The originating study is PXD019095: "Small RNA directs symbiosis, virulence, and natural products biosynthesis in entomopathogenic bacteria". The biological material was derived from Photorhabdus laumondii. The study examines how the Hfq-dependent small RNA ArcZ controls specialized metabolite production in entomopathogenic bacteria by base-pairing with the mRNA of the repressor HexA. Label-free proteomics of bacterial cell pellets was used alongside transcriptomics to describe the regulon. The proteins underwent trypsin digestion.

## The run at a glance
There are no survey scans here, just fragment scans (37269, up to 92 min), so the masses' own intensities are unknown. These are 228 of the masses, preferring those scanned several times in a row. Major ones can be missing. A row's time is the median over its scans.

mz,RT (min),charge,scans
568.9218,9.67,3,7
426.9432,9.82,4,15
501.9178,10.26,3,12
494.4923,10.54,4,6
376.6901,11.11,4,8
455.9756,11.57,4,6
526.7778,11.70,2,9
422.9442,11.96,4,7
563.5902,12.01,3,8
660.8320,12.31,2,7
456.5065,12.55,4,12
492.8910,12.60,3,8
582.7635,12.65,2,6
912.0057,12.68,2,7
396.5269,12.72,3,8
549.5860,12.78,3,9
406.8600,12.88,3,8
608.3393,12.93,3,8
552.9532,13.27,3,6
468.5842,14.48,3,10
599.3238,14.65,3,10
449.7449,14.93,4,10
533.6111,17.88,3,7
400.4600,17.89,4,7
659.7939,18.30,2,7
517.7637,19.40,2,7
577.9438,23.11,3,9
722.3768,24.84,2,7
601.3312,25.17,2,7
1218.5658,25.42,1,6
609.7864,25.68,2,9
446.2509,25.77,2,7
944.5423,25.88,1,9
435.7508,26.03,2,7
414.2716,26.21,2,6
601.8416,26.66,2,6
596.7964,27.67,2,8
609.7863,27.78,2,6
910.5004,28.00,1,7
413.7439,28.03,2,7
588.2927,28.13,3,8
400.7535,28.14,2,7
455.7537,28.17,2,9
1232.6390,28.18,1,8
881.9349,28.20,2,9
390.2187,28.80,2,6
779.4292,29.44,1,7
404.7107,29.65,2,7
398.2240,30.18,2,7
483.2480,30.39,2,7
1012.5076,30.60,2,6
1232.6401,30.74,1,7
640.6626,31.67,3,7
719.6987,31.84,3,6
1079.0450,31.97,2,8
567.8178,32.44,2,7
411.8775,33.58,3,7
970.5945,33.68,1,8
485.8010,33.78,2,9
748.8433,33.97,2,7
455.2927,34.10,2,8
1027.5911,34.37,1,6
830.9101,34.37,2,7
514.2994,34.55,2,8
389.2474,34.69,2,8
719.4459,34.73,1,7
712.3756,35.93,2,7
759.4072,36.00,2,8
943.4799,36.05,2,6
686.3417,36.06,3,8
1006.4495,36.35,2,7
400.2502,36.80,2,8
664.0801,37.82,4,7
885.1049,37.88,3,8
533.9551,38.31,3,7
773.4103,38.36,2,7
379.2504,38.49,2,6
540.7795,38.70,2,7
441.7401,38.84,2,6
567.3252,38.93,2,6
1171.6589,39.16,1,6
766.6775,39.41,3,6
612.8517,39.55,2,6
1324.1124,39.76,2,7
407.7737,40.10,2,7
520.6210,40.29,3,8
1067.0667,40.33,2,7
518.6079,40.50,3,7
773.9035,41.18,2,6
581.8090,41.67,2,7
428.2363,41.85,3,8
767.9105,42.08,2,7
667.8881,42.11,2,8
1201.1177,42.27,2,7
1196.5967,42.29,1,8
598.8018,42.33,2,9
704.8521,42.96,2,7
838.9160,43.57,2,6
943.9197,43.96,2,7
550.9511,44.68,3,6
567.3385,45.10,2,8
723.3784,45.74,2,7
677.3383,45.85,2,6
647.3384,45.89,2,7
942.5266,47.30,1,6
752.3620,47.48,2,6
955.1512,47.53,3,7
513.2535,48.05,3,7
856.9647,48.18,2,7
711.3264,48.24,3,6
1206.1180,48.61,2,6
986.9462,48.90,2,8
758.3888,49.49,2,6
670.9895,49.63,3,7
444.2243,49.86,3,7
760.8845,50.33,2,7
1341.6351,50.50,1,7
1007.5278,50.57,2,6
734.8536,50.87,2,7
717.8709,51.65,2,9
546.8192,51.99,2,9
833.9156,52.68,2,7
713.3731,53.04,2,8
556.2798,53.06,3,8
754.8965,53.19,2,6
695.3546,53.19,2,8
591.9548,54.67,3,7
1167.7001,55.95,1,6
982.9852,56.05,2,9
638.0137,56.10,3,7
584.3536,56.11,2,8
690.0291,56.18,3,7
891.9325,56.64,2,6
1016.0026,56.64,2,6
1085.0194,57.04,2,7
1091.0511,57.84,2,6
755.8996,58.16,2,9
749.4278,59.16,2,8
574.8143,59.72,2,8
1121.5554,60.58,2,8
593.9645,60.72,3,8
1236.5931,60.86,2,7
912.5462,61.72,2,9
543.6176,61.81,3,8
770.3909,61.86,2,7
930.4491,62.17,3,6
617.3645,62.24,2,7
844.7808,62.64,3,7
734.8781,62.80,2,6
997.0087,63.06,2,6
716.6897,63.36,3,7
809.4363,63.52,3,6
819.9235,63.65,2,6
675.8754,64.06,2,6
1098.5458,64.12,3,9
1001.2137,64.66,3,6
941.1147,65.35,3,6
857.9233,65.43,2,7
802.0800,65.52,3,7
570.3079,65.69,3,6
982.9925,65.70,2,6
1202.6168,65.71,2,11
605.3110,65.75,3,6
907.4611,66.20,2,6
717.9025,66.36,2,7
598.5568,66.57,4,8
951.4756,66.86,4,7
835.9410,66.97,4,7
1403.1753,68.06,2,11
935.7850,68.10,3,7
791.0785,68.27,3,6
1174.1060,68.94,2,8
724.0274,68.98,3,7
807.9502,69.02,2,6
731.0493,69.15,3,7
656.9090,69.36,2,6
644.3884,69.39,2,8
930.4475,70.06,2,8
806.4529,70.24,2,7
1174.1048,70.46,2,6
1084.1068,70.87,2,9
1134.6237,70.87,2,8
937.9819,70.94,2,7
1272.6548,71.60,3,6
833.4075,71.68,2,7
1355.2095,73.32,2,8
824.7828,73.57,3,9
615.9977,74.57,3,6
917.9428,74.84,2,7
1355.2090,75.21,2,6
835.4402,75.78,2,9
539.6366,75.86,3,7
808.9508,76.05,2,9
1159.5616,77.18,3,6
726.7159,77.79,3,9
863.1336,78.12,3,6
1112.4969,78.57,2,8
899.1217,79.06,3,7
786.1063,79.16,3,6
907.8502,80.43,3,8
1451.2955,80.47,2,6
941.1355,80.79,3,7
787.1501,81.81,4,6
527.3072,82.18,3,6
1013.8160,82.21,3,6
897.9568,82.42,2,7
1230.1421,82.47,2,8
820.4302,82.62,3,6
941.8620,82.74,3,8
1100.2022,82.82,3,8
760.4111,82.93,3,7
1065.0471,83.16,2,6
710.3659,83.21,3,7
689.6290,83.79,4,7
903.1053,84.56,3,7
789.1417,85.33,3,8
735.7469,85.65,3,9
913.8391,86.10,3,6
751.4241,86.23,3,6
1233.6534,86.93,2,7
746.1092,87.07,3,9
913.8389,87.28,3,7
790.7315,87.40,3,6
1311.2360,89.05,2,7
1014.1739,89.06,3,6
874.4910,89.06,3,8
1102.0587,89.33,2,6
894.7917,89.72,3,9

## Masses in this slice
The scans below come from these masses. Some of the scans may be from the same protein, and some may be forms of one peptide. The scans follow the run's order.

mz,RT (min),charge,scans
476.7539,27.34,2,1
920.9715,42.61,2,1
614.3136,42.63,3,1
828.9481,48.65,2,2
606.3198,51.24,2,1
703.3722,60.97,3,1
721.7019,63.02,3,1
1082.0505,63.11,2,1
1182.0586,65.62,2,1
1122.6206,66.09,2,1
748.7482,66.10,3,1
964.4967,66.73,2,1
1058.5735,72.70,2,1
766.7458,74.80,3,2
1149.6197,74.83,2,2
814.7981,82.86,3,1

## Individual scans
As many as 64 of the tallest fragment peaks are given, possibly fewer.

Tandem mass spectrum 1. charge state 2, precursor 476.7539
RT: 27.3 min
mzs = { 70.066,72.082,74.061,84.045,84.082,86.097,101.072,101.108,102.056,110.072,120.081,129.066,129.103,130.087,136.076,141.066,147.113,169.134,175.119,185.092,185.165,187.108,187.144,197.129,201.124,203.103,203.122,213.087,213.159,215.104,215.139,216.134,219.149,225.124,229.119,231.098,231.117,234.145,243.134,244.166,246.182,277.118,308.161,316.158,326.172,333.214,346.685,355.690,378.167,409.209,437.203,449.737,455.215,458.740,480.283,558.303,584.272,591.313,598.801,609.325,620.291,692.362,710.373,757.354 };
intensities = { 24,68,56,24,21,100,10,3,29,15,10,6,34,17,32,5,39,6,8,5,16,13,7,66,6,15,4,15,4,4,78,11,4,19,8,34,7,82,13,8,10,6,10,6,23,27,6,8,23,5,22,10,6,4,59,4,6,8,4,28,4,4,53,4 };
Rank 1: ELTEFVSK
Conf.: very strong, 99%
Assigned peaks: immonium V at 72.082; immonium T at 74.061; immonium E-H2O at 84.045; immonium K-NH3 at 84.082; immonium L/I at 86.097; immonium K at 101.108; a1 at 102.056; immonium F at 120.081; y1-H2O at 129.103; y1-NH3 at 130.087; y1 at 147.113; int VS at 187.108; int TE-CO at 203.103; int TE-H2O at 213.087; a2 at 215.139; y2-H2O at 216.134; b2-H2O at 225.124; int TE at 231.098; y2 at 234.145; b2 at 243.134; int EF at 277.118; b3-H2O at 326.172; y3 at 333.214; y6-H2O^2 at 346.685; y6^2 at 355.690; int TEF at 378.167; b4-H2O at 455.215; y4 at 480.283; y5-H2O at 591.313; y5 at 609.325; b5 at 620.291; y6-H2O at 692.362; y6 at 710.373

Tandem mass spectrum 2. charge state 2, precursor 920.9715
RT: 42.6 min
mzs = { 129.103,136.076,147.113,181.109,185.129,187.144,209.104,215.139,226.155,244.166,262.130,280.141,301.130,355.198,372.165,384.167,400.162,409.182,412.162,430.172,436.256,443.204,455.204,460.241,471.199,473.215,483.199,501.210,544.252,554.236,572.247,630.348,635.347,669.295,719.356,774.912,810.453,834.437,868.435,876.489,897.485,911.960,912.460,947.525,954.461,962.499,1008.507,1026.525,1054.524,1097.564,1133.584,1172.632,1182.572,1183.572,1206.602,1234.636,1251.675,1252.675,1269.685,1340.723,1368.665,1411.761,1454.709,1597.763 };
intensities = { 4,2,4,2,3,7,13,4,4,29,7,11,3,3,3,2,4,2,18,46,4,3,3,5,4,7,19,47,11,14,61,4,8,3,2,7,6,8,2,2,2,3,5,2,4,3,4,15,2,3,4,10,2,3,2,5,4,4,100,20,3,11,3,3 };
Rank 1: EYHAAPPLQGFGISEPK
Conf.: strong, 90%
Assigned peaks: y1-H2O at 129.103; immonium Y at 136.076; y1 at 147.113; int HA-CO at 181.109; int HA at 209.104; y2-H2O at 226.155; y2 at 244.166; int HAA at 280.141; int YH at 301.130; y3-H2O at 355.198; int YHA at 372.165; b3-H2O at 412.162; b3 at 430.172; int PPLQ at 436.256; int YHAA at 443.204; y4 at 460.241; a4 at 473.215; b4-H2O at 483.199; b4 at 501.210; a5 at 544.252; b5-H2O at 554.236; b5 at 572.247; y6 at 630.348; y12^2 at 635.347; b6 at 669.295; y15^2 at 774.912; y8 at 834.437; precursor-H2O^2 at 911.960; precursor-NH3^2 at 912.460; y9 at 962.499; y11 at 1172.632; y12-H2O at 1251.675; y12-H2O isotope at 1252.675; y12 at 1269.685; y13 at 1340.723; y14 at 1411.761; b15 at 1597.763

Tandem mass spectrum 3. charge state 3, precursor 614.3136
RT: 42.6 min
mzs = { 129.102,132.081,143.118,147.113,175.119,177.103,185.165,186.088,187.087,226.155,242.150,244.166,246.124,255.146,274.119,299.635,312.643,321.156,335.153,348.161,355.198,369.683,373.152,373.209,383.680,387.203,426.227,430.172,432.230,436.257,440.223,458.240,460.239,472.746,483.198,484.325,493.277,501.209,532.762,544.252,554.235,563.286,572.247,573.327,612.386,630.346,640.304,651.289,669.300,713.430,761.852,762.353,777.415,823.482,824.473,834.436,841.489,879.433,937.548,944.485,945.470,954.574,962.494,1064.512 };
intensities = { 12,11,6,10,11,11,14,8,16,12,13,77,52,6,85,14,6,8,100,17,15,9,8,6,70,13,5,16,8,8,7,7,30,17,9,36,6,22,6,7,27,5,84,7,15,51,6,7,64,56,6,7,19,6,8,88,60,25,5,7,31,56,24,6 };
Same neutral mass as scan 2, in a different charge state and at about the same time. Recurring here: that scan's b5, b6, y1, y2, y4, y6, y8 and y9.
Rank 1: EYHAAPPLQGFGISEPK
Conf.: very strong, 99%
Assigned peaks: y1-H2O at 129.102; y1 at 147.113; int QG at 186.088; y2-H2O at 226.155; int LQ at 242.150; y2 at 244.166; b6^2 at 335.153; y3-H2O at 355.198; y3 at 373.209; b7^2 at 383.680; b3 at 430.172; int PPLQ at 436.257; b8^2 at 440.223; y4 at 460.239; y9-H2O^2 at 472.746; b4-H2O at 483.198; int PPLQG at 493.277; b4 at 501.209; b10^2 at 532.762; a5 at 544.252; b5-H2O at 554.235; b5 at 572.247; y5 at 573.327; y6 at 630.346; b6-H2O at 651.289; b6 at 669.300; y7 at 777.415; y8 at 834.436; b8 at 879.433; y9-H2O at 944.485; y9-NH3 at 945.470; y9 at 962.494; b10 at 1064.512
Likely also present: SWLQTQPIVR (2+, m/z 614.35): y1 at 175.119; b2 at 274.119; b3 at 387.203; y4 at 484.325; y5 at 612.386; y6 at 713.430; y7 at 841.489; y8 at 954.574

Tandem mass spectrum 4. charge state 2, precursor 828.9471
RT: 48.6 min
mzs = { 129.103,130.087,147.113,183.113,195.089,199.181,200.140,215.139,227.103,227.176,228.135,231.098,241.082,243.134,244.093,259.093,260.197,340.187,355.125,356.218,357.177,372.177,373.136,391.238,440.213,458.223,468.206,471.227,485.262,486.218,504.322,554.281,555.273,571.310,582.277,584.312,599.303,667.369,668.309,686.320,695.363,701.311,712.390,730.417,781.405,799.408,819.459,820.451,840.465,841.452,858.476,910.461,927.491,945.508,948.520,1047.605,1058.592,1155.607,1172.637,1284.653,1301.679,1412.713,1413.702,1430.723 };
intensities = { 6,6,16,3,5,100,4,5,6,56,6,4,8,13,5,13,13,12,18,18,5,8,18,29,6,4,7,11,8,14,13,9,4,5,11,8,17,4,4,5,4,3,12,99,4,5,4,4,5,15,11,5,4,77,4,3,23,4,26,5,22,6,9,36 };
Rank 1: IIEENLSQPEIMLK
Conf.: very strong, 99%
Assigned peaks: y1-H2O at 129.103; y1-NH3 at 130.087; y1 at 147.113; a2 at 199.181; int NL-CO at 200.140; int IE-CO at 215.139; int PE at 227.103; b2 at 227.176; int NL at 228.135; int EE-CO at 231.098; int EE-H2O at 241.082; int IE at 243.134; int EN at 244.093; int EE at 259.093; y2 at 260.197; int PEI at 340.187; int EEN-H2O at 355.125; b3 at 356.218; int ENL at 357.177; int IEE at 372.177; int EEN at 373.136; y3 at 391.238; int PEIM at 471.227; b4 at 485.262; int IEEN at 486.218; y4 at 504.322; a5 at 571.310; b5-NH3 at 582.277; int PEIML at 584.312; b5 at 599.303; b6-NH3 at 695.363; b6 at 712.390; y6 at 730.417; b7-H2O at 781.405; y7-H2O at 840.465; y7-NH3 at 841.452; y7 at 858.476; b8-NH3 at 910.461; y8 at 945.508; y9 at 1058.592; y10-NH3 at 1155.607; y10 at 1172.637; y11-NH3 at 1284.653; y11 at 1301.679; y12-H2O at 1412.713; y12-NH3 at 1413.702; y12 at 1430.723

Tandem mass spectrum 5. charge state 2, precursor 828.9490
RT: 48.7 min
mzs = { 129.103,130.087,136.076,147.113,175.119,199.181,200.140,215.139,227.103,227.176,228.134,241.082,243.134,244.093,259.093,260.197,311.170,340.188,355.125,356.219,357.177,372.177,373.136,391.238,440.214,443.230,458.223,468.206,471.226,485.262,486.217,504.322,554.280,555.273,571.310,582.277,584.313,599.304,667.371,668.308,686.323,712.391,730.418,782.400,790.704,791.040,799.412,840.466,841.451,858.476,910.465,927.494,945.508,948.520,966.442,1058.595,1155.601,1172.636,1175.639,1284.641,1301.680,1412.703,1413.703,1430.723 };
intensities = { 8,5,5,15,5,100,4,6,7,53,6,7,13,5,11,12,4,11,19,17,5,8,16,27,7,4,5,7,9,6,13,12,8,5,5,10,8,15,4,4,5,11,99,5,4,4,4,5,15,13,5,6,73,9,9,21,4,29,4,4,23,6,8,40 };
Same precursor as scan 4 and at about the same time. Recurring here: scan 4's y4, y6, y7, y8, y9, y10, y11 and y12.
Rank 1: IIEENLSQPEIMLK
Conf.: very strong, 99%
Assigned peaks: y1-H2O at 129.103; y1-NH3 at 130.087; y1 at 147.113; a2 at 199.181; int NL-CO at 200.140; int IE-CO at 215.139; int PE at 227.103; b2 at 227.176; int NL at 228.134; int EE-H2O at 241.082; int IE at 243.134; int EN at 244.093; int EE at 259.093; y2 at 260.197; int PEI at 340.188; int EEN-H2O at 355.125; b3 at 356.219; int ENL at 357.177; int IEE at 372.177; int EEN at 373.136; y3 at 391.238; int NLSQ at 443.230; int PEIM at 471.226; b4 at 485.262; int IEEN at 486.217; y4 at 504.322; a5 at 571.310; b5-NH3 at 582.277; int PEIML at 584.313; b5 at 599.304; b6 at 712.391; y6 at 730.418; b7-NH3 at 782.400; y7-H2O at 840.466; y7-NH3 at 841.451; y7 at 858.476; y8 at 945.508; y9 at 1058.595; y10-NH3 at 1155.601; y10 at 1172.636; y11-NH3 at 1284.641; y11 at 1301.680; y12-H2O at 1412.703; y12-NH3 at 1413.703; y12 at 1430.723

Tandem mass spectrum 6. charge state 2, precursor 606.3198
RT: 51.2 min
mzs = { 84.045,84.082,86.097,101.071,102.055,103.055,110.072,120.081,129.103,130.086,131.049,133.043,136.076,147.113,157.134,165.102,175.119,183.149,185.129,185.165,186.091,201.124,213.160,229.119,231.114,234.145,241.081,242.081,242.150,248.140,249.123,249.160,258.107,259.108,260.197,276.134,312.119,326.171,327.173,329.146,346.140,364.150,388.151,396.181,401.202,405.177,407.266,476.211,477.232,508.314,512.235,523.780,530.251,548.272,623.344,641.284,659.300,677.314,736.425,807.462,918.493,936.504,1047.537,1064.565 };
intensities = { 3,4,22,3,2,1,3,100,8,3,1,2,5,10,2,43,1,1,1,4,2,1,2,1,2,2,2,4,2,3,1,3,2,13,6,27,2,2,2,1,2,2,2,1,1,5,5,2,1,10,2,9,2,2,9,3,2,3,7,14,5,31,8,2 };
Rank 1: FQEALDTFLK
Conf.: very strong, 99%
Assigned peaks: immonium E-H2O at 84.045; immonium K-NH3 at 84.082; immonium L/I at 86.097; immonium Q at 101.071; immonium E at 102.055; immonium F at 120.081; y1-H2O at 129.103; y1-NH3 at 130.086; y1 at 147.113; int AL-CO at 157.134; int AL at 185.129; int LD-CO at 201.124; int LD at 229.119; int TF-H2O at 231.114; a2 at 248.140; int TF at 249.123; int QE at 258.107; b2-NH3 at 259.108; y2 at 260.197; b2 at 276.134; int QEA at 329.146; int DTF-H2O at 346.140; int DTF at 364.150; b3-NH3 at 388.151; int ALDT at 401.202; b3 at 405.177; y3 at 407.266; b4 at 476.211; int LDTF at 477.232; y4 at 508.314; y9-H2O^2 at 523.780; y5 at 623.344; y6 at 736.425; y7 at 807.462; y8-H2O at 918.493; y8 at 936.504; y9 at 1064.565

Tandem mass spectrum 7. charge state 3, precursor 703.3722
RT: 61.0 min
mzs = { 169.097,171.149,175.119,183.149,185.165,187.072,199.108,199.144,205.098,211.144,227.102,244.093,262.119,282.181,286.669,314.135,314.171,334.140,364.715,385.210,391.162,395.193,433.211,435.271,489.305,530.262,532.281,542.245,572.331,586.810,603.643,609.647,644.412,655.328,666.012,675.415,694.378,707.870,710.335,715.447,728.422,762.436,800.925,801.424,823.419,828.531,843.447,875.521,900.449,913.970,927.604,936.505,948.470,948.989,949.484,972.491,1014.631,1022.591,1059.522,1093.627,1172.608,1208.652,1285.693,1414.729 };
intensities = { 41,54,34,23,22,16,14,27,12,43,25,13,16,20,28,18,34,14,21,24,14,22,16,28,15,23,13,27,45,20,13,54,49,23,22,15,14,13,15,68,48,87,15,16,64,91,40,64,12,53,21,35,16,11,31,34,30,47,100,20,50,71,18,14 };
Rank 1: IPAPESVEILSEN[+0.9840]GVHFIR
Conf.: very strong, 99%
Assigned peaks: int PA at 169.097; y1 at 175.119; a2 at 183.149; int PE-CO at 199.108; b2 at 211.144; int PE at 227.102; b3 at 282.181; y4^2 at 286.669; int PES at 314.135; y6^2 at 364.715; int PAPE at 395.193; y3 at 435.271; y9^2 at 530.262; int PESVE at 542.245; y4 at 572.331; y10^2 at 586.810; y16^3 at 609.647; int PESVEI at 655.328; b7 at 694.378; y12^2 at 707.870; y6 at 728.422; y14^2 at 800.925; y14^2 isotope at 801.424; b8 at 823.419; y7 at 843.447; y16^2 at 913.970; b9 at 936.505; y17^2 at 949.484; y8 at 972.491; y9 at 1059.522; y10 at 1172.608; y11 at 1285.693; y12 at 1414.729

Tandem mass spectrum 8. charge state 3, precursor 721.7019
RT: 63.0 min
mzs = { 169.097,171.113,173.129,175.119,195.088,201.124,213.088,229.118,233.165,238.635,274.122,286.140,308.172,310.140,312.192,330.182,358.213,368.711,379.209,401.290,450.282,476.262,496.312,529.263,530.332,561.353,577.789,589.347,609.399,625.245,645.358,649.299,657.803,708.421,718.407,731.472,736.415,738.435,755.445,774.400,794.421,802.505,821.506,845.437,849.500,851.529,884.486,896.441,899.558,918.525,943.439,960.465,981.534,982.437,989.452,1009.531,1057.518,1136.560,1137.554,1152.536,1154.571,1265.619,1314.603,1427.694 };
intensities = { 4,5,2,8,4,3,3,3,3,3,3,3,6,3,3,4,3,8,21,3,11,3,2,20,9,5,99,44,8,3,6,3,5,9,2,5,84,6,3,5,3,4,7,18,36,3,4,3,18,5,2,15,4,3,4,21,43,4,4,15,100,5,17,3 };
Rank 1: HGIAPIFIC[+57.0215]PPDAEDELLR
Conf.: very strong, 99%
Assigned peaks: int AP at 169.097; int GI at 171.113; y1 at 175.119; b2 at 195.088; int PD at 213.088; b5^2 at 238.635; int IC[+57.0215] at 274.122; b3 at 308.172; int PPD at 310.140; int PIF at 358.213; b7^2 at 368.711; b4 at 379.209; y3 at 401.290; b5 at 476.262; y9^2 at 529.263; y4 at 530.332; a6 at 561.353; y10^2 at 577.789; b6 at 589.347; int PPDAED at 625.245; y5 at 645.358; y11^2 at 657.803; a7 at 708.421; b7-H2O at 718.407; b7 at 736.415; y6 at 774.400; a8 at 821.506; y7 at 845.437; b8 at 849.500; y8-NH3 at 943.439; y8 at 960.465; a9 at 981.534; b9 at 1009.531; y9 at 1057.518; y10-H2O at 1136.560; y10-NH3 at 1137.554; y10 at 1154.571; y11 at 1314.603; y12 at 1427.694

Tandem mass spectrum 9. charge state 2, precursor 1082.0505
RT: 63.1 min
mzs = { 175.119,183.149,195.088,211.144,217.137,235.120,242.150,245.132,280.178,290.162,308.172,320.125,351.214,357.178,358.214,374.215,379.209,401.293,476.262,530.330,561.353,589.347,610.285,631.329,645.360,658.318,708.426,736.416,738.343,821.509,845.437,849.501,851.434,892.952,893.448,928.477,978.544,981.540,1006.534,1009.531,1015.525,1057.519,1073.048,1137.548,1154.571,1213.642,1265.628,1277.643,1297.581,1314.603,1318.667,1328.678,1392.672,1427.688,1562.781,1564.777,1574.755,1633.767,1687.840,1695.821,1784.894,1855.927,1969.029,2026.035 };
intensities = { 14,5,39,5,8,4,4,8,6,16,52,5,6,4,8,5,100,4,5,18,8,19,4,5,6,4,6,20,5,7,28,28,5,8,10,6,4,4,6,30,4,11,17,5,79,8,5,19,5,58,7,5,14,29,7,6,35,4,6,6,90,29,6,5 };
The same neutral mass as scan 8, at another charge and at about the same time. The peaks in common include scan 8's y1, y4, y5, y7, y9, y10, y11 and y12.
Rank 1: HGIAPIFIC[+57.0215]PPDAEDELLR
Conf.: very strong, 99%
Assigned peaks: y1 at 175.119; int PI-CO at 183.149; b2 at 195.088; int PI at 211.144; int GIA at 242.150; a3 at 280.178; b3-H2O at 290.162; b3 at 308.172; a4 at 351.214; int PIF at 358.214; b4 at 379.209; b5 at 476.262; y4 at 530.330; a6 at 561.353; b6 at 589.347; int PIFIC[+57.0215] at 631.329; y5 at 645.360; a7 at 708.426; b7 at 736.416; a8 at 821.509; y7 at 845.437; b8 at 849.501; y15^2 at 892.952; y15^2 isotope at 893.448; y16^2 at 928.477; a9 at 981.540; b9 at 1009.531; y9 at 1057.519; precursor-H2O^2 at 1073.048; y10-NH3 at 1137.548; y10 at 1154.571; y11-NH3 at 1297.581; y11 at 1314.603; b12 at 1318.667; y12 at 1427.688; y13 at 1574.755; b15 at 1633.767; y14 at 1687.840; y15 at 1784.894; y16 at 1855.927; y17 at 1969.029; y18 at 2026.035

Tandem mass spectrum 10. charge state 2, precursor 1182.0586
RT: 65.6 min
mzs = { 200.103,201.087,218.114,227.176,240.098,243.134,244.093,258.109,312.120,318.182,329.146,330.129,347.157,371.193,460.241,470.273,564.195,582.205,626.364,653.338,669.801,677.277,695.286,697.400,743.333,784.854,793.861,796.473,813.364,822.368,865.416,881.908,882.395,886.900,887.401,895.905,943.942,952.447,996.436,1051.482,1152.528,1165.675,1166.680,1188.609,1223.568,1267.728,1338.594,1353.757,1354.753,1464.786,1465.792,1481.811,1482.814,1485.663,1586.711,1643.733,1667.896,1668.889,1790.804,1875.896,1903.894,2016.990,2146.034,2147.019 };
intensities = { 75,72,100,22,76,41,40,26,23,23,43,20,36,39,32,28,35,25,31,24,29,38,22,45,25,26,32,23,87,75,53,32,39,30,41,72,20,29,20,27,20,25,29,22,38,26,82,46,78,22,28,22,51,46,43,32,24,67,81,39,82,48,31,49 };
Rank 1: DQVGPRPDGETADFTGFILEQA
Conf.: very strong, 99%
Assigned peaks: y2-H2O at 200.103; y2-NH3 at 201.087; y2 at 218.114; int IL at 227.176; int EQ-H2O at 240.098; int LE at 243.134; b2 at 244.093; int EQ at 258.109; int GFI at 318.182; y3-H2O at 329.146; y3-NH3 at 330.129; y3 at 347.157; int LEQ at 371.193; y4 at 460.241; b6 at 653.338; b13^2 at 669.801; b14^2 at 743.333; b15-H2O^2 at 784.854; b15^2 at 793.861; b16-H2O^2 at 813.364; b16^2 at 822.368; b8 at 865.416; b17-H2O^2 at 886.900; b17-H2O^2 isotope at 887.401; b17^2 at 895.905; b18-NH3^2 at 943.942; b18^2 at 952.447; b10 at 1051.482; b11 at 1152.528; b12 at 1223.568; b13 at 1338.594; b14 at 1485.663; b15 at 1586.711; b16 at 1643.733; b17 at 1790.804; a18 at 1875.896; b18 at 1903.894

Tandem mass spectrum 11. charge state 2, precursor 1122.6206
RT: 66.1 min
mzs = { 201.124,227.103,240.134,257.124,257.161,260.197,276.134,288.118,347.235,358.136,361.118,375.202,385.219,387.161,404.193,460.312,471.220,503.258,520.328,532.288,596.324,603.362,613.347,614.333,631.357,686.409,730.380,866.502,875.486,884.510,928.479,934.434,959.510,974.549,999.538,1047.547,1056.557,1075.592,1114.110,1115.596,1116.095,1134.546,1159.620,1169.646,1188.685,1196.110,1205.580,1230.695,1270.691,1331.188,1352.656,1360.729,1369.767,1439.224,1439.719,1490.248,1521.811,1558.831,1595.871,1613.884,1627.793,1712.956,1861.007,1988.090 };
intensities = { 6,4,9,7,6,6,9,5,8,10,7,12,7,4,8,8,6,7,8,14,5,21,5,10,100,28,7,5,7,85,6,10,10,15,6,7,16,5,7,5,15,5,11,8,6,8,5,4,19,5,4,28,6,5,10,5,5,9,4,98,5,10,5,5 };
Rank 1: KQGAFVPFVTLGDPTPELSLK
Conf.: very strong, 99%
Assigned peaks: int VT at 201.124; int PE at 227.103; b2-NH3 at 240.134; int QGA at 257.124; b2 at 257.161; y2 at 260.197; int GAF at 276.134; y3 at 347.235; int GAFV at 375.202; b4 at 385.219; int QGAF at 404.193; y4 at 460.312; b5 at 532.288; a6 at 603.362; b6-H2O at 613.347; b6-NH3 at 614.333; b6 at 631.357; y6 at 686.409; y8-H2O at 866.502; b8 at 875.486; y8 at 884.510; b9 at 974.549; y9 at 999.538; y10 at 1056.557; b10 at 1075.592; precursor-NH3^2 at 1114.110; y11 at 1169.646; b11 at 1188.685; y12 at 1270.691; b13 at 1360.729; y13 at 1369.767; b15 at 1558.831; y15-H2O at 1595.871; y15 at 1613.884; y16 at 1712.956; y19 at 1988.090

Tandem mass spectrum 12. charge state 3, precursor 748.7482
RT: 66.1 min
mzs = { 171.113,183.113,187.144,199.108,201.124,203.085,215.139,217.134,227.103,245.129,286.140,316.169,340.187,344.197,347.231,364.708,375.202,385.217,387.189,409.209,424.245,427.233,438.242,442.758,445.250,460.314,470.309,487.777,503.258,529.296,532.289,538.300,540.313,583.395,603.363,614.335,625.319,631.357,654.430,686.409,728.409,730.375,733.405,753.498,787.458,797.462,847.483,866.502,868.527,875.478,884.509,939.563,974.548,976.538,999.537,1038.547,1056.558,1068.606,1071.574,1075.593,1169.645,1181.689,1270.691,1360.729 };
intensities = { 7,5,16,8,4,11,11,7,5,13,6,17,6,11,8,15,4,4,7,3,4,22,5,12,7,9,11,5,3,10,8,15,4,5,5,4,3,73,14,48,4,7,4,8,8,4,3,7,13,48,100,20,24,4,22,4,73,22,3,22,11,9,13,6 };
Same neutral mass as scan 11, at another charge and at about the same time. Recurring here: that scan's y3, y4, y6, y8, y9, y10, y11 and y12.
Rank 1: KQGAFVPFVTLGDPTPELSLK
Conf.: very strong, 99%
Assigned peaks: int LG at 171.113; int VT-H2O at 183.113; int TL-CO at 187.144; int PT at 199.108; int VT at 201.124; int TL at 215.139; int PF-CO at 217.134; int PE at 227.103; int PF at 245.129; int LGD at 286.140; int PEL at 340.187; int FVP at 344.197; y3 at 347.231; b7^2 at 364.708; int GAFV at 375.202; b4 at 385.217; int TLGD at 387.189; b8^2 at 438.242; y8^2 at 442.758; int PFVT at 445.250; y4 at 460.314; b9^2 at 487.777; b10-H2O^2 at 529.296; b5 at 532.289; b10^2 at 538.300; a6 at 603.363; b6-NH3 at 614.335; int PTPELS at 625.319; b6 at 631.357; y6 at 686.409; b7 at 728.409; y7 at 787.458; a8 at 847.483; y8-H2O at 866.502; b8 at 875.478; y8 at 884.509; b9 at 974.548; y9 at 999.537; y10-H2O at 1038.547; y10 at 1056.558; b10 at 1075.593; y11 at 1169.645; y12 at 1270.691; b13 at 1360.729
Likely also present: MALLEADVALPVVR (2+, m/z 748.93): b2 at 203.085; b3 at 316.169; y4 at 470.309; y5 at 583.395; y6 at 654.430; y7 at 753.498; y8 at 868.527; y9 at 939.563; y10 at 1068.606; y11 at 1181.689

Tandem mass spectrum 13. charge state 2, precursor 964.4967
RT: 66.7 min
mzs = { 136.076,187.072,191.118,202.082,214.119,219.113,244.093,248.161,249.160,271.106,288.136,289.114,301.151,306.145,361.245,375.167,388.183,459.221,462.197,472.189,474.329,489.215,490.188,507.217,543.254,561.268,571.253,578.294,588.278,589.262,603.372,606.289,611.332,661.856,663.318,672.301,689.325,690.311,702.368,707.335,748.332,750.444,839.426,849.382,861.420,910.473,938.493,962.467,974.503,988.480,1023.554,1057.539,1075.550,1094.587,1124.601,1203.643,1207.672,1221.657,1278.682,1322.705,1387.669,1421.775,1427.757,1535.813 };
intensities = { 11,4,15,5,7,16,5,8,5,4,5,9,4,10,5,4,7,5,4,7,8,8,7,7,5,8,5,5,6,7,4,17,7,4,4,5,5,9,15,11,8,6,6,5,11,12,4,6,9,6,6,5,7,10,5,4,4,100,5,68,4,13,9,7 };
Rank 1: AFSSNVTPTLC[+57.0215]FELLTK
Conf.: very strong, 99%
Assigned peaks: a2 at 191.118; int SN at 202.082; int NV at 214.119; b2 at 219.113; y2 at 248.161; int SSN-H2O at 271.106; b3-H2O at 288.136; int SSN at 289.114; int SNV at 301.151; b3 at 306.145; y3 at 361.245; b4-H2O at 375.167; int SSNV at 388.183; y4 at 474.329; b5-H2O at 489.215; b5 at 507.217; a6 at 578.294; b6-H2O at 588.278; b6-NH3 at 589.262; y5 at 603.372; b6 at 606.289; y10^2 at 611.332; y11^2 at 661.856; b7-H2O at 689.325; b7-NH3 at 690.311; b7 at 707.335; int PTLC[+57.0215]FE at 748.332; y6 at 750.444; y7 at 910.473; y8 at 1023.554; y9 at 1124.601; y10-H2O at 1203.643; y10 at 1221.657; y11 at 1322.705; y12 at 1421.775; y13 at 1535.813

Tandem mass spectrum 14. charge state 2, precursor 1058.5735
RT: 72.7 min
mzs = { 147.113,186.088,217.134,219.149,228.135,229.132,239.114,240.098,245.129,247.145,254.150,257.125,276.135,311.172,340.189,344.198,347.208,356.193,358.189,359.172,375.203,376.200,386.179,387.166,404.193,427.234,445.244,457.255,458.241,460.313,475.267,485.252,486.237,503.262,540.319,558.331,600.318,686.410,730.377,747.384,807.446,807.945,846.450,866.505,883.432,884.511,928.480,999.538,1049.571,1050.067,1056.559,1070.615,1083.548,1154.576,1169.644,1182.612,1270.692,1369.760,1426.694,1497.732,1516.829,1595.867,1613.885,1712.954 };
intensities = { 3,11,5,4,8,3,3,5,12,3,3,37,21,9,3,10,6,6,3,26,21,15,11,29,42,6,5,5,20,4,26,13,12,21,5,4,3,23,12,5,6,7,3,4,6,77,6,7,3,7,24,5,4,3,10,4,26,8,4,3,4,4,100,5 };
Compared with scan 12, the neutral mass is about 128.09 Da lighter. The peaks in common include that scan's y4, y6, y8, y9, y10, y11 and y12. Moved by the same mass: that scan's b4 to 257.125 (b3 here), b5 to 404.193 (b4 here), b6 to 503.262 (b5 here), b7 to 600.318 (b6 here), b8 to 747.384 (b7 here).
Rank 1: QGAFVPFVTLGDPTPELSLK
Conf.: very strong, 99%
Assigned peaks: y1 at 147.113; b2 at 186.088; int PF-CO at 217.134; int FV-CO at 219.149; a3 at 229.132; b3-H2O at 239.114; b3-NH3 at 240.098; int PF at 245.129; int FV at 247.145; b3 at 257.125; int GAF at 276.135; int PEL at 340.189; int FVP at 344.198; int GAFV at 375.203; a4 at 376.200; b4-H2O at 386.179; b4-NH3 at 387.166; b4 at 404.193; int PFVT at 445.244; y4 at 460.313; a5 at 475.267; b5-H2O at 485.252; b5-NH3 at 486.237; b5 at 503.262; int PFVTL at 558.331; b6 at 600.318; y6 at 686.410; b7 at 747.384; y15^2 at 807.446; y15^2 isotope at 807.945; b8 at 846.450; y8-H2O at 866.505; y8 at 884.511; y9 at 999.538; precursor-H2O^2 at 1049.571; precursor-NH3^2 at 1050.067; y10 at 1056.559; y11 at 1169.644; y12 at 1270.692; y13 at 1369.760; y14 at 1516.829; y15-H2O at 1595.867; y15 at 1613.885; y16 at 1712.954

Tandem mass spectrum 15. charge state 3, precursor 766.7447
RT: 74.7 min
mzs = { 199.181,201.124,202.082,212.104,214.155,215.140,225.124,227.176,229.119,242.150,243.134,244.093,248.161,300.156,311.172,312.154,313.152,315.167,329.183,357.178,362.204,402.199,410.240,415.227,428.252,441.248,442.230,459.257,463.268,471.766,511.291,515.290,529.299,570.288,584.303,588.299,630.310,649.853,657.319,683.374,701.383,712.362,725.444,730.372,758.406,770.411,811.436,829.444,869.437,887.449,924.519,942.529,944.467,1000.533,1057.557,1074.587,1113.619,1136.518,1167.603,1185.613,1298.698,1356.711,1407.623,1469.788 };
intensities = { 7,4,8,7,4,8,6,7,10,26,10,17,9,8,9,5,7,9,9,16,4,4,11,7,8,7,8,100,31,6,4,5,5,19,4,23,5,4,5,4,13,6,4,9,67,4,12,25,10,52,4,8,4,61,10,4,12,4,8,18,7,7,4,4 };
Rank 1: IQSVTGSGVIDQIIEGLEPNTK
Conf.: very strong, 99%
Assigned peaks: int II-CO at 199.181; int VT at 201.124; int GSG at 202.082; int PN at 212.104; a2 at 214.155; int IE-CO at 215.140; b2-NH3 at 225.124; int II at 227.176; int ID at 229.119; b2 at 242.150; int IE at 243.134; int DQ at 244.093; y2 at 248.161; int IEG at 300.156; b3-H2O at 311.172; b3-NH3 at 312.154; int PNT at 313.152; int QSV at 315.167; b3 at 329.183; int IDQ at 357.178; y3 at 362.204; b4-H2O at 410.240; b4 at 428.252; y4-H2O at 441.248; y4-NH3 at 442.230; y4 at 459.257; b5-H2O at 511.291; b5 at 529.299; y5-H2O at 570.288; y5 at 588.299; y6-H2O at 683.374; y6 at 701.383; b8-H2O at 712.362; b8 at 730.372; y7 at 758.406; b9-H2O at 811.436; b9 at 829.444; y8-H2O at 869.437; y8 at 887.449; b10-H2O at 924.519; b10 at 942.529; y9 at 1000.533; b11 at 1057.557; y10 at 1113.619; b12-H2O at 1167.603; b12 at 1185.613; b13 at 1298.698; y12 at 1356.711; y13 at 1469.788

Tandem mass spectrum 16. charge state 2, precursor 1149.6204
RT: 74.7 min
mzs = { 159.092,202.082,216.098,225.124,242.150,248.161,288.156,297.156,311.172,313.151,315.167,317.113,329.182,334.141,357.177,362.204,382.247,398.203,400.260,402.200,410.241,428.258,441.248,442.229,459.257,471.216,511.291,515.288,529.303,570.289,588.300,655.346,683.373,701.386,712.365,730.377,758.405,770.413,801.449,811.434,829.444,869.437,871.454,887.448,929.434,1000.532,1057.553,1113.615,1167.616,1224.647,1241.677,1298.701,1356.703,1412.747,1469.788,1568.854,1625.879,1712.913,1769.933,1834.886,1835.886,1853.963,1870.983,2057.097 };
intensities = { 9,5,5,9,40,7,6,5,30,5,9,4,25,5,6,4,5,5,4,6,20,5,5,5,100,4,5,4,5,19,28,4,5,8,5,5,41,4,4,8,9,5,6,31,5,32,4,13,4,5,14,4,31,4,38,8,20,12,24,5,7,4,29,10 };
The same neutral mass as scan 15, at another charge and at about the same time. Shared peaks include scan 15's y5, y6, y7, y8, y9, y10, y12 and y13.
Rank 1: IQSVTGSGVIDQIIEGLEPNTK
Conf.: strong, 90%
Assigned peaks: int GSG at 202.082; int QS at 216.098; b2-NH3 at 225.124; b2 at 242.150; y2 at 248.161; int SVT at 288.156; int QSV-H2O at 297.156; b3-H2O at 311.172; int PNT at 313.151; int QSV at 315.167; b3 at 329.182; int IDQ at 357.177; y3 at 362.204; b4-H2O at 410.241; y4-H2O at 441.248; y4-NH3 at 442.229; y4 at 459.257; b5-H2O at 511.291; b5 at 529.303; y5-H2O at 570.289; y5 at 588.300; b7-H2O at 655.346; y6-H2O at 683.373; y6 at 701.386; b8-H2O at 712.365; b8 at 730.377; y7 at 758.405; a9 at 801.449; b9-H2O at 811.434; b9 at 829.444; y8-H2O at 869.437; y8 at 887.448; y9 at 1000.532; b11 at 1057.553; y10 at 1113.615; y11-NH3 at 1224.647; y11 at 1241.677; b13 at 1298.701; y12 at 1356.703; y13 at 1469.788; y14 at 1568.854; y15 at 1625.879; y16 at 1712.913; y17 at 1769.933; y18-NH3 at 1853.963; y18 at 1870.983; y20 at 2057.097

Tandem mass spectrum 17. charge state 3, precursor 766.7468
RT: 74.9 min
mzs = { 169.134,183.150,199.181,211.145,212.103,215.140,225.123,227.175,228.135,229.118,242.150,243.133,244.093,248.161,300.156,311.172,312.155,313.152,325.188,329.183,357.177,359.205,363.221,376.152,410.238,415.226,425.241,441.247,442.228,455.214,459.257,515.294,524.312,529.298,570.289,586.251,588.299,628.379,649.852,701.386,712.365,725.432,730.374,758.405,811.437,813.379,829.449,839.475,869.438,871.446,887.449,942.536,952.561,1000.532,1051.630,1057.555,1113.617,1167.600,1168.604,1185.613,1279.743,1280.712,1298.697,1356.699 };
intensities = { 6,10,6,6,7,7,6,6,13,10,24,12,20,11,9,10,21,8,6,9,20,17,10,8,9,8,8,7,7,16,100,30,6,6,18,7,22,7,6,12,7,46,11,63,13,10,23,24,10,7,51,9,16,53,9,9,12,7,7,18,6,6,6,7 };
Same precursor as scan 15 and at about the same time. Recurring here: that scan's y4, y5, y6, y7, y8, y9, y10 and y12.
Rank 1: IQSVTGSGVIDQIIEGLEPNTK
Conf.: very strong, 99%
Assigned peaks: int II-CO at 199.181; int PN at 212.103; int IE-CO at 215.140; b2-NH3 at 225.123; int II at 227.175; int ID at 229.118; b2 at 242.150; int IE at 243.133; int DQ at 244.093; y2 at 248.161; int IEG at 300.156; b3-H2O at 311.172; b3-NH3 at 312.155; int PNT at 313.152; b3 at 329.183; int IDQ at 357.177; b4-H2O at 410.238; y4-H2O at 441.247; y4-NH3 at 442.228; y4 at 459.257; b5 at 529.298; y5-H2O at 570.289; y5 at 588.299; y6 at 701.386; b8-H2O at 712.365; b8 at 730.374; y7 at 758.405; b9-H2O at 811.437; b9 at 829.449; y8-H2O at 869.438; y8 at 887.449; b10 at 942.536; y9 at 1000.532; b11 at 1057.555; y10 at 1113.617; b12-H2O at 1167.600; b12-H2O isotope at 1168.604; b12 at 1185.613; b13 at 1298.697; y12 at 1356.699

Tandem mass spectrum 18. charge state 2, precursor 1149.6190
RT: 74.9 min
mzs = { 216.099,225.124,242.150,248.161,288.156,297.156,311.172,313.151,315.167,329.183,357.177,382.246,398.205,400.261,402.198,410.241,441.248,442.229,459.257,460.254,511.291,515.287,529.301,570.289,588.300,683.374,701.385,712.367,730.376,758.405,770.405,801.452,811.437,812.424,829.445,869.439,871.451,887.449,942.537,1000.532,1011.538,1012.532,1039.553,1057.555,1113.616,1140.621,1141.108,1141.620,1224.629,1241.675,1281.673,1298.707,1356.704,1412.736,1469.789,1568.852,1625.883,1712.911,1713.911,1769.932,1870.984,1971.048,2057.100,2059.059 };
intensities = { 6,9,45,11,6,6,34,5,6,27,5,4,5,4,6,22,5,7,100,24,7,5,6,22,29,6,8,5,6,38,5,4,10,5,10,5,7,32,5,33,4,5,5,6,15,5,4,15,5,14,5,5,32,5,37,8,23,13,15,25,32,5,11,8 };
Same precursor as scan 16 and at about the same time. The peaks in common include that scan's y11, y12, y13, y14, y15, y16, y17 and y18.
Rank 1: IQSVTGSGVIDQIIEGLEPNTK
Conf.: very strong, 99%
Assigned peaks: int QS at 216.099; b2-NH3 at 225.124; b2 at 242.150; y2 at 248.161; int SVT at 288.156; int QSV-H2O at 297.156; b3-H2O at 311.172; int PNT at 313.151; int QSV at 315.167; b3 at 329.183; int IDQ at 357.177; b4-H2O at 410.241; y4-H2O at 441.248; y4-NH3 at 442.229; y4 at 459.257; y4 isotope at 460.254; b5-H2O at 511.291; b5 at 529.301; y5-H2O at 570.289; y5 at 588.300; y6-H2O at 683.374; y6 at 701.385; b8-H2O at 712.367; b8 at 730.376; y7 at 758.405; a9 at 801.452; b9-H2O at 811.437; b9-NH3 at 812.424; b9 at 829.445; y8-H2O at 869.439; y8 at 887.449; y9 at 1000.532; b11-H2O at 1039.553; b11 at 1057.555; y10 at 1113.616; precursor-NH3^2 at 1141.108; y11 at 1241.675; b13-NH3 at 1281.673; b13 at 1298.707; y12 at 1356.704; y13 at 1469.789; y14 at 1568.852; y15 at 1625.883; y16 at 1712.911; y16 isotope at 1713.911; y17 at 1769.932; y18 at 1870.984

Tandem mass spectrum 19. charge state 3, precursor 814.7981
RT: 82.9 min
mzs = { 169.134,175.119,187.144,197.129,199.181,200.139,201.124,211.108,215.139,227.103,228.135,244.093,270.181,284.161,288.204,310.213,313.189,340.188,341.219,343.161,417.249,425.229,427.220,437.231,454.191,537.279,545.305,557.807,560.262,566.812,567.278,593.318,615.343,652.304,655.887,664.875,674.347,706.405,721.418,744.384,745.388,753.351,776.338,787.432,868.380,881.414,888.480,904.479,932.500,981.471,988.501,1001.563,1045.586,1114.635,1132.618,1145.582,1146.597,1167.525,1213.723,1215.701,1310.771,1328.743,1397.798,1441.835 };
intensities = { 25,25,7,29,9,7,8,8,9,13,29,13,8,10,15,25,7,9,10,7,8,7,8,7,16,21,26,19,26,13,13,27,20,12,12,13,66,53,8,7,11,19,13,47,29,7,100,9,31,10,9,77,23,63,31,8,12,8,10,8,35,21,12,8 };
Rank 1: LWHGVLPEISPVLLTLEQELR
Conf.: very strong, 99%
Assigned peaks: int PV-CO at 169.134; y1 at 175.119; int LT-CO at 187.144; int PV at 197.129; int IS at 201.124; int LT at 215.139; int PE at 227.103; int GVL at 270.181; int SPV at 284.161; y2 at 288.204; int VLP at 310.213; int LPE at 340.188; y3 at 417.249; int PEIS at 427.220; b3 at 437.231; y4 at 545.305; b10^2 at 566.812; b5 at 593.318; b11^2 at 615.343; y11^2 at 655.887; b12^2 at 664.875; y5 at 674.347; b6 at 706.405; b13^2 at 721.418; y6 at 787.432; y7 at 888.480; b8 at 932.500; y8 at 1001.563; b9 at 1045.586; b10 at 1132.618; y10 at 1213.723; y11 at 1310.771; b12 at 1328.743; y12 at 1397.798; b13 at 1441.835

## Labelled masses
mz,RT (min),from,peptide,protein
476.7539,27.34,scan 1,ELTEFVSK,trpA
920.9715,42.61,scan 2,EYHAAPPLQGFGISEPK,trpA
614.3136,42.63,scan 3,EYHAAPPLQGFGISEPK,trpA
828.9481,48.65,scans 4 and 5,IIEENLSQPEIMLK,trpA
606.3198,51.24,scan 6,FQEALDTFLK,aroE
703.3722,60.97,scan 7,IPAPESVEILSEN[+0.9840]GVHFIR,CBM-cenC domain-containing protein (A0A6L9JS71)
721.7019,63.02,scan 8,HGIAPIFIC[+57.0215]PPDAEDELLR,trpA
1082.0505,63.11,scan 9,HGIAPIFIC[+57.0215]PPDAEDELLR,trpA
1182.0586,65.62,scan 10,DQVGPRPDGETADFTGFILEQA,CBM-cenC domain-containing protein (A0A6L9JS71)
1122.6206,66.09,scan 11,KQGAFVPFVTLGDPTPELSLK,trpA
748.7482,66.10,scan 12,KQGAFVPFVTLGDPTPELSLK,trpA
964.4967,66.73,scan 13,AFSSNVTPTLC[+57.0215]FELLTK,trpA
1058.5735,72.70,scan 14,QGAFVPFVTLGDPTPELSLK,trpA
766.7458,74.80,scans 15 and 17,IQSVTGSGVIDQIIEGLEPNTK,CBM-cenC domain-containing protein (A0A6L9JS71)
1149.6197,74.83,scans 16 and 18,IQSVTGSGVIDQIIEGLEPNTK,CBM-cenC domain-containing protein (A0A6L9JS71)
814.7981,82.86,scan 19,LWHGVLPEISPVLLTLEQELR,aroE

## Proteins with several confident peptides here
- Scans 1, 2, 3, 4, 5, 8, 9, 11, 12, 13 and 14: 7 peptides of Tryptophan synthase alpha chain (trpA, Q7N485). These scans cover residues 15-35, 71-87, 146-164, 202-218 and 240-261 of its 268 residues.
- Scans 6 and 19: 2 peptides of Shikimate dehydrogenase (NADP(+)) (aroE, Q7MYI6). These scans cover residues 43-52 and 251-271 of its 272 residues.
- Scans 7, 10, 15, 16, 17 and 18: 3 peptides of CBM-cenC domain-containing protein (GPY51_23445, A0A6L9JS71). These scans cover residues 37-77 and 137-158 of its 158 residues.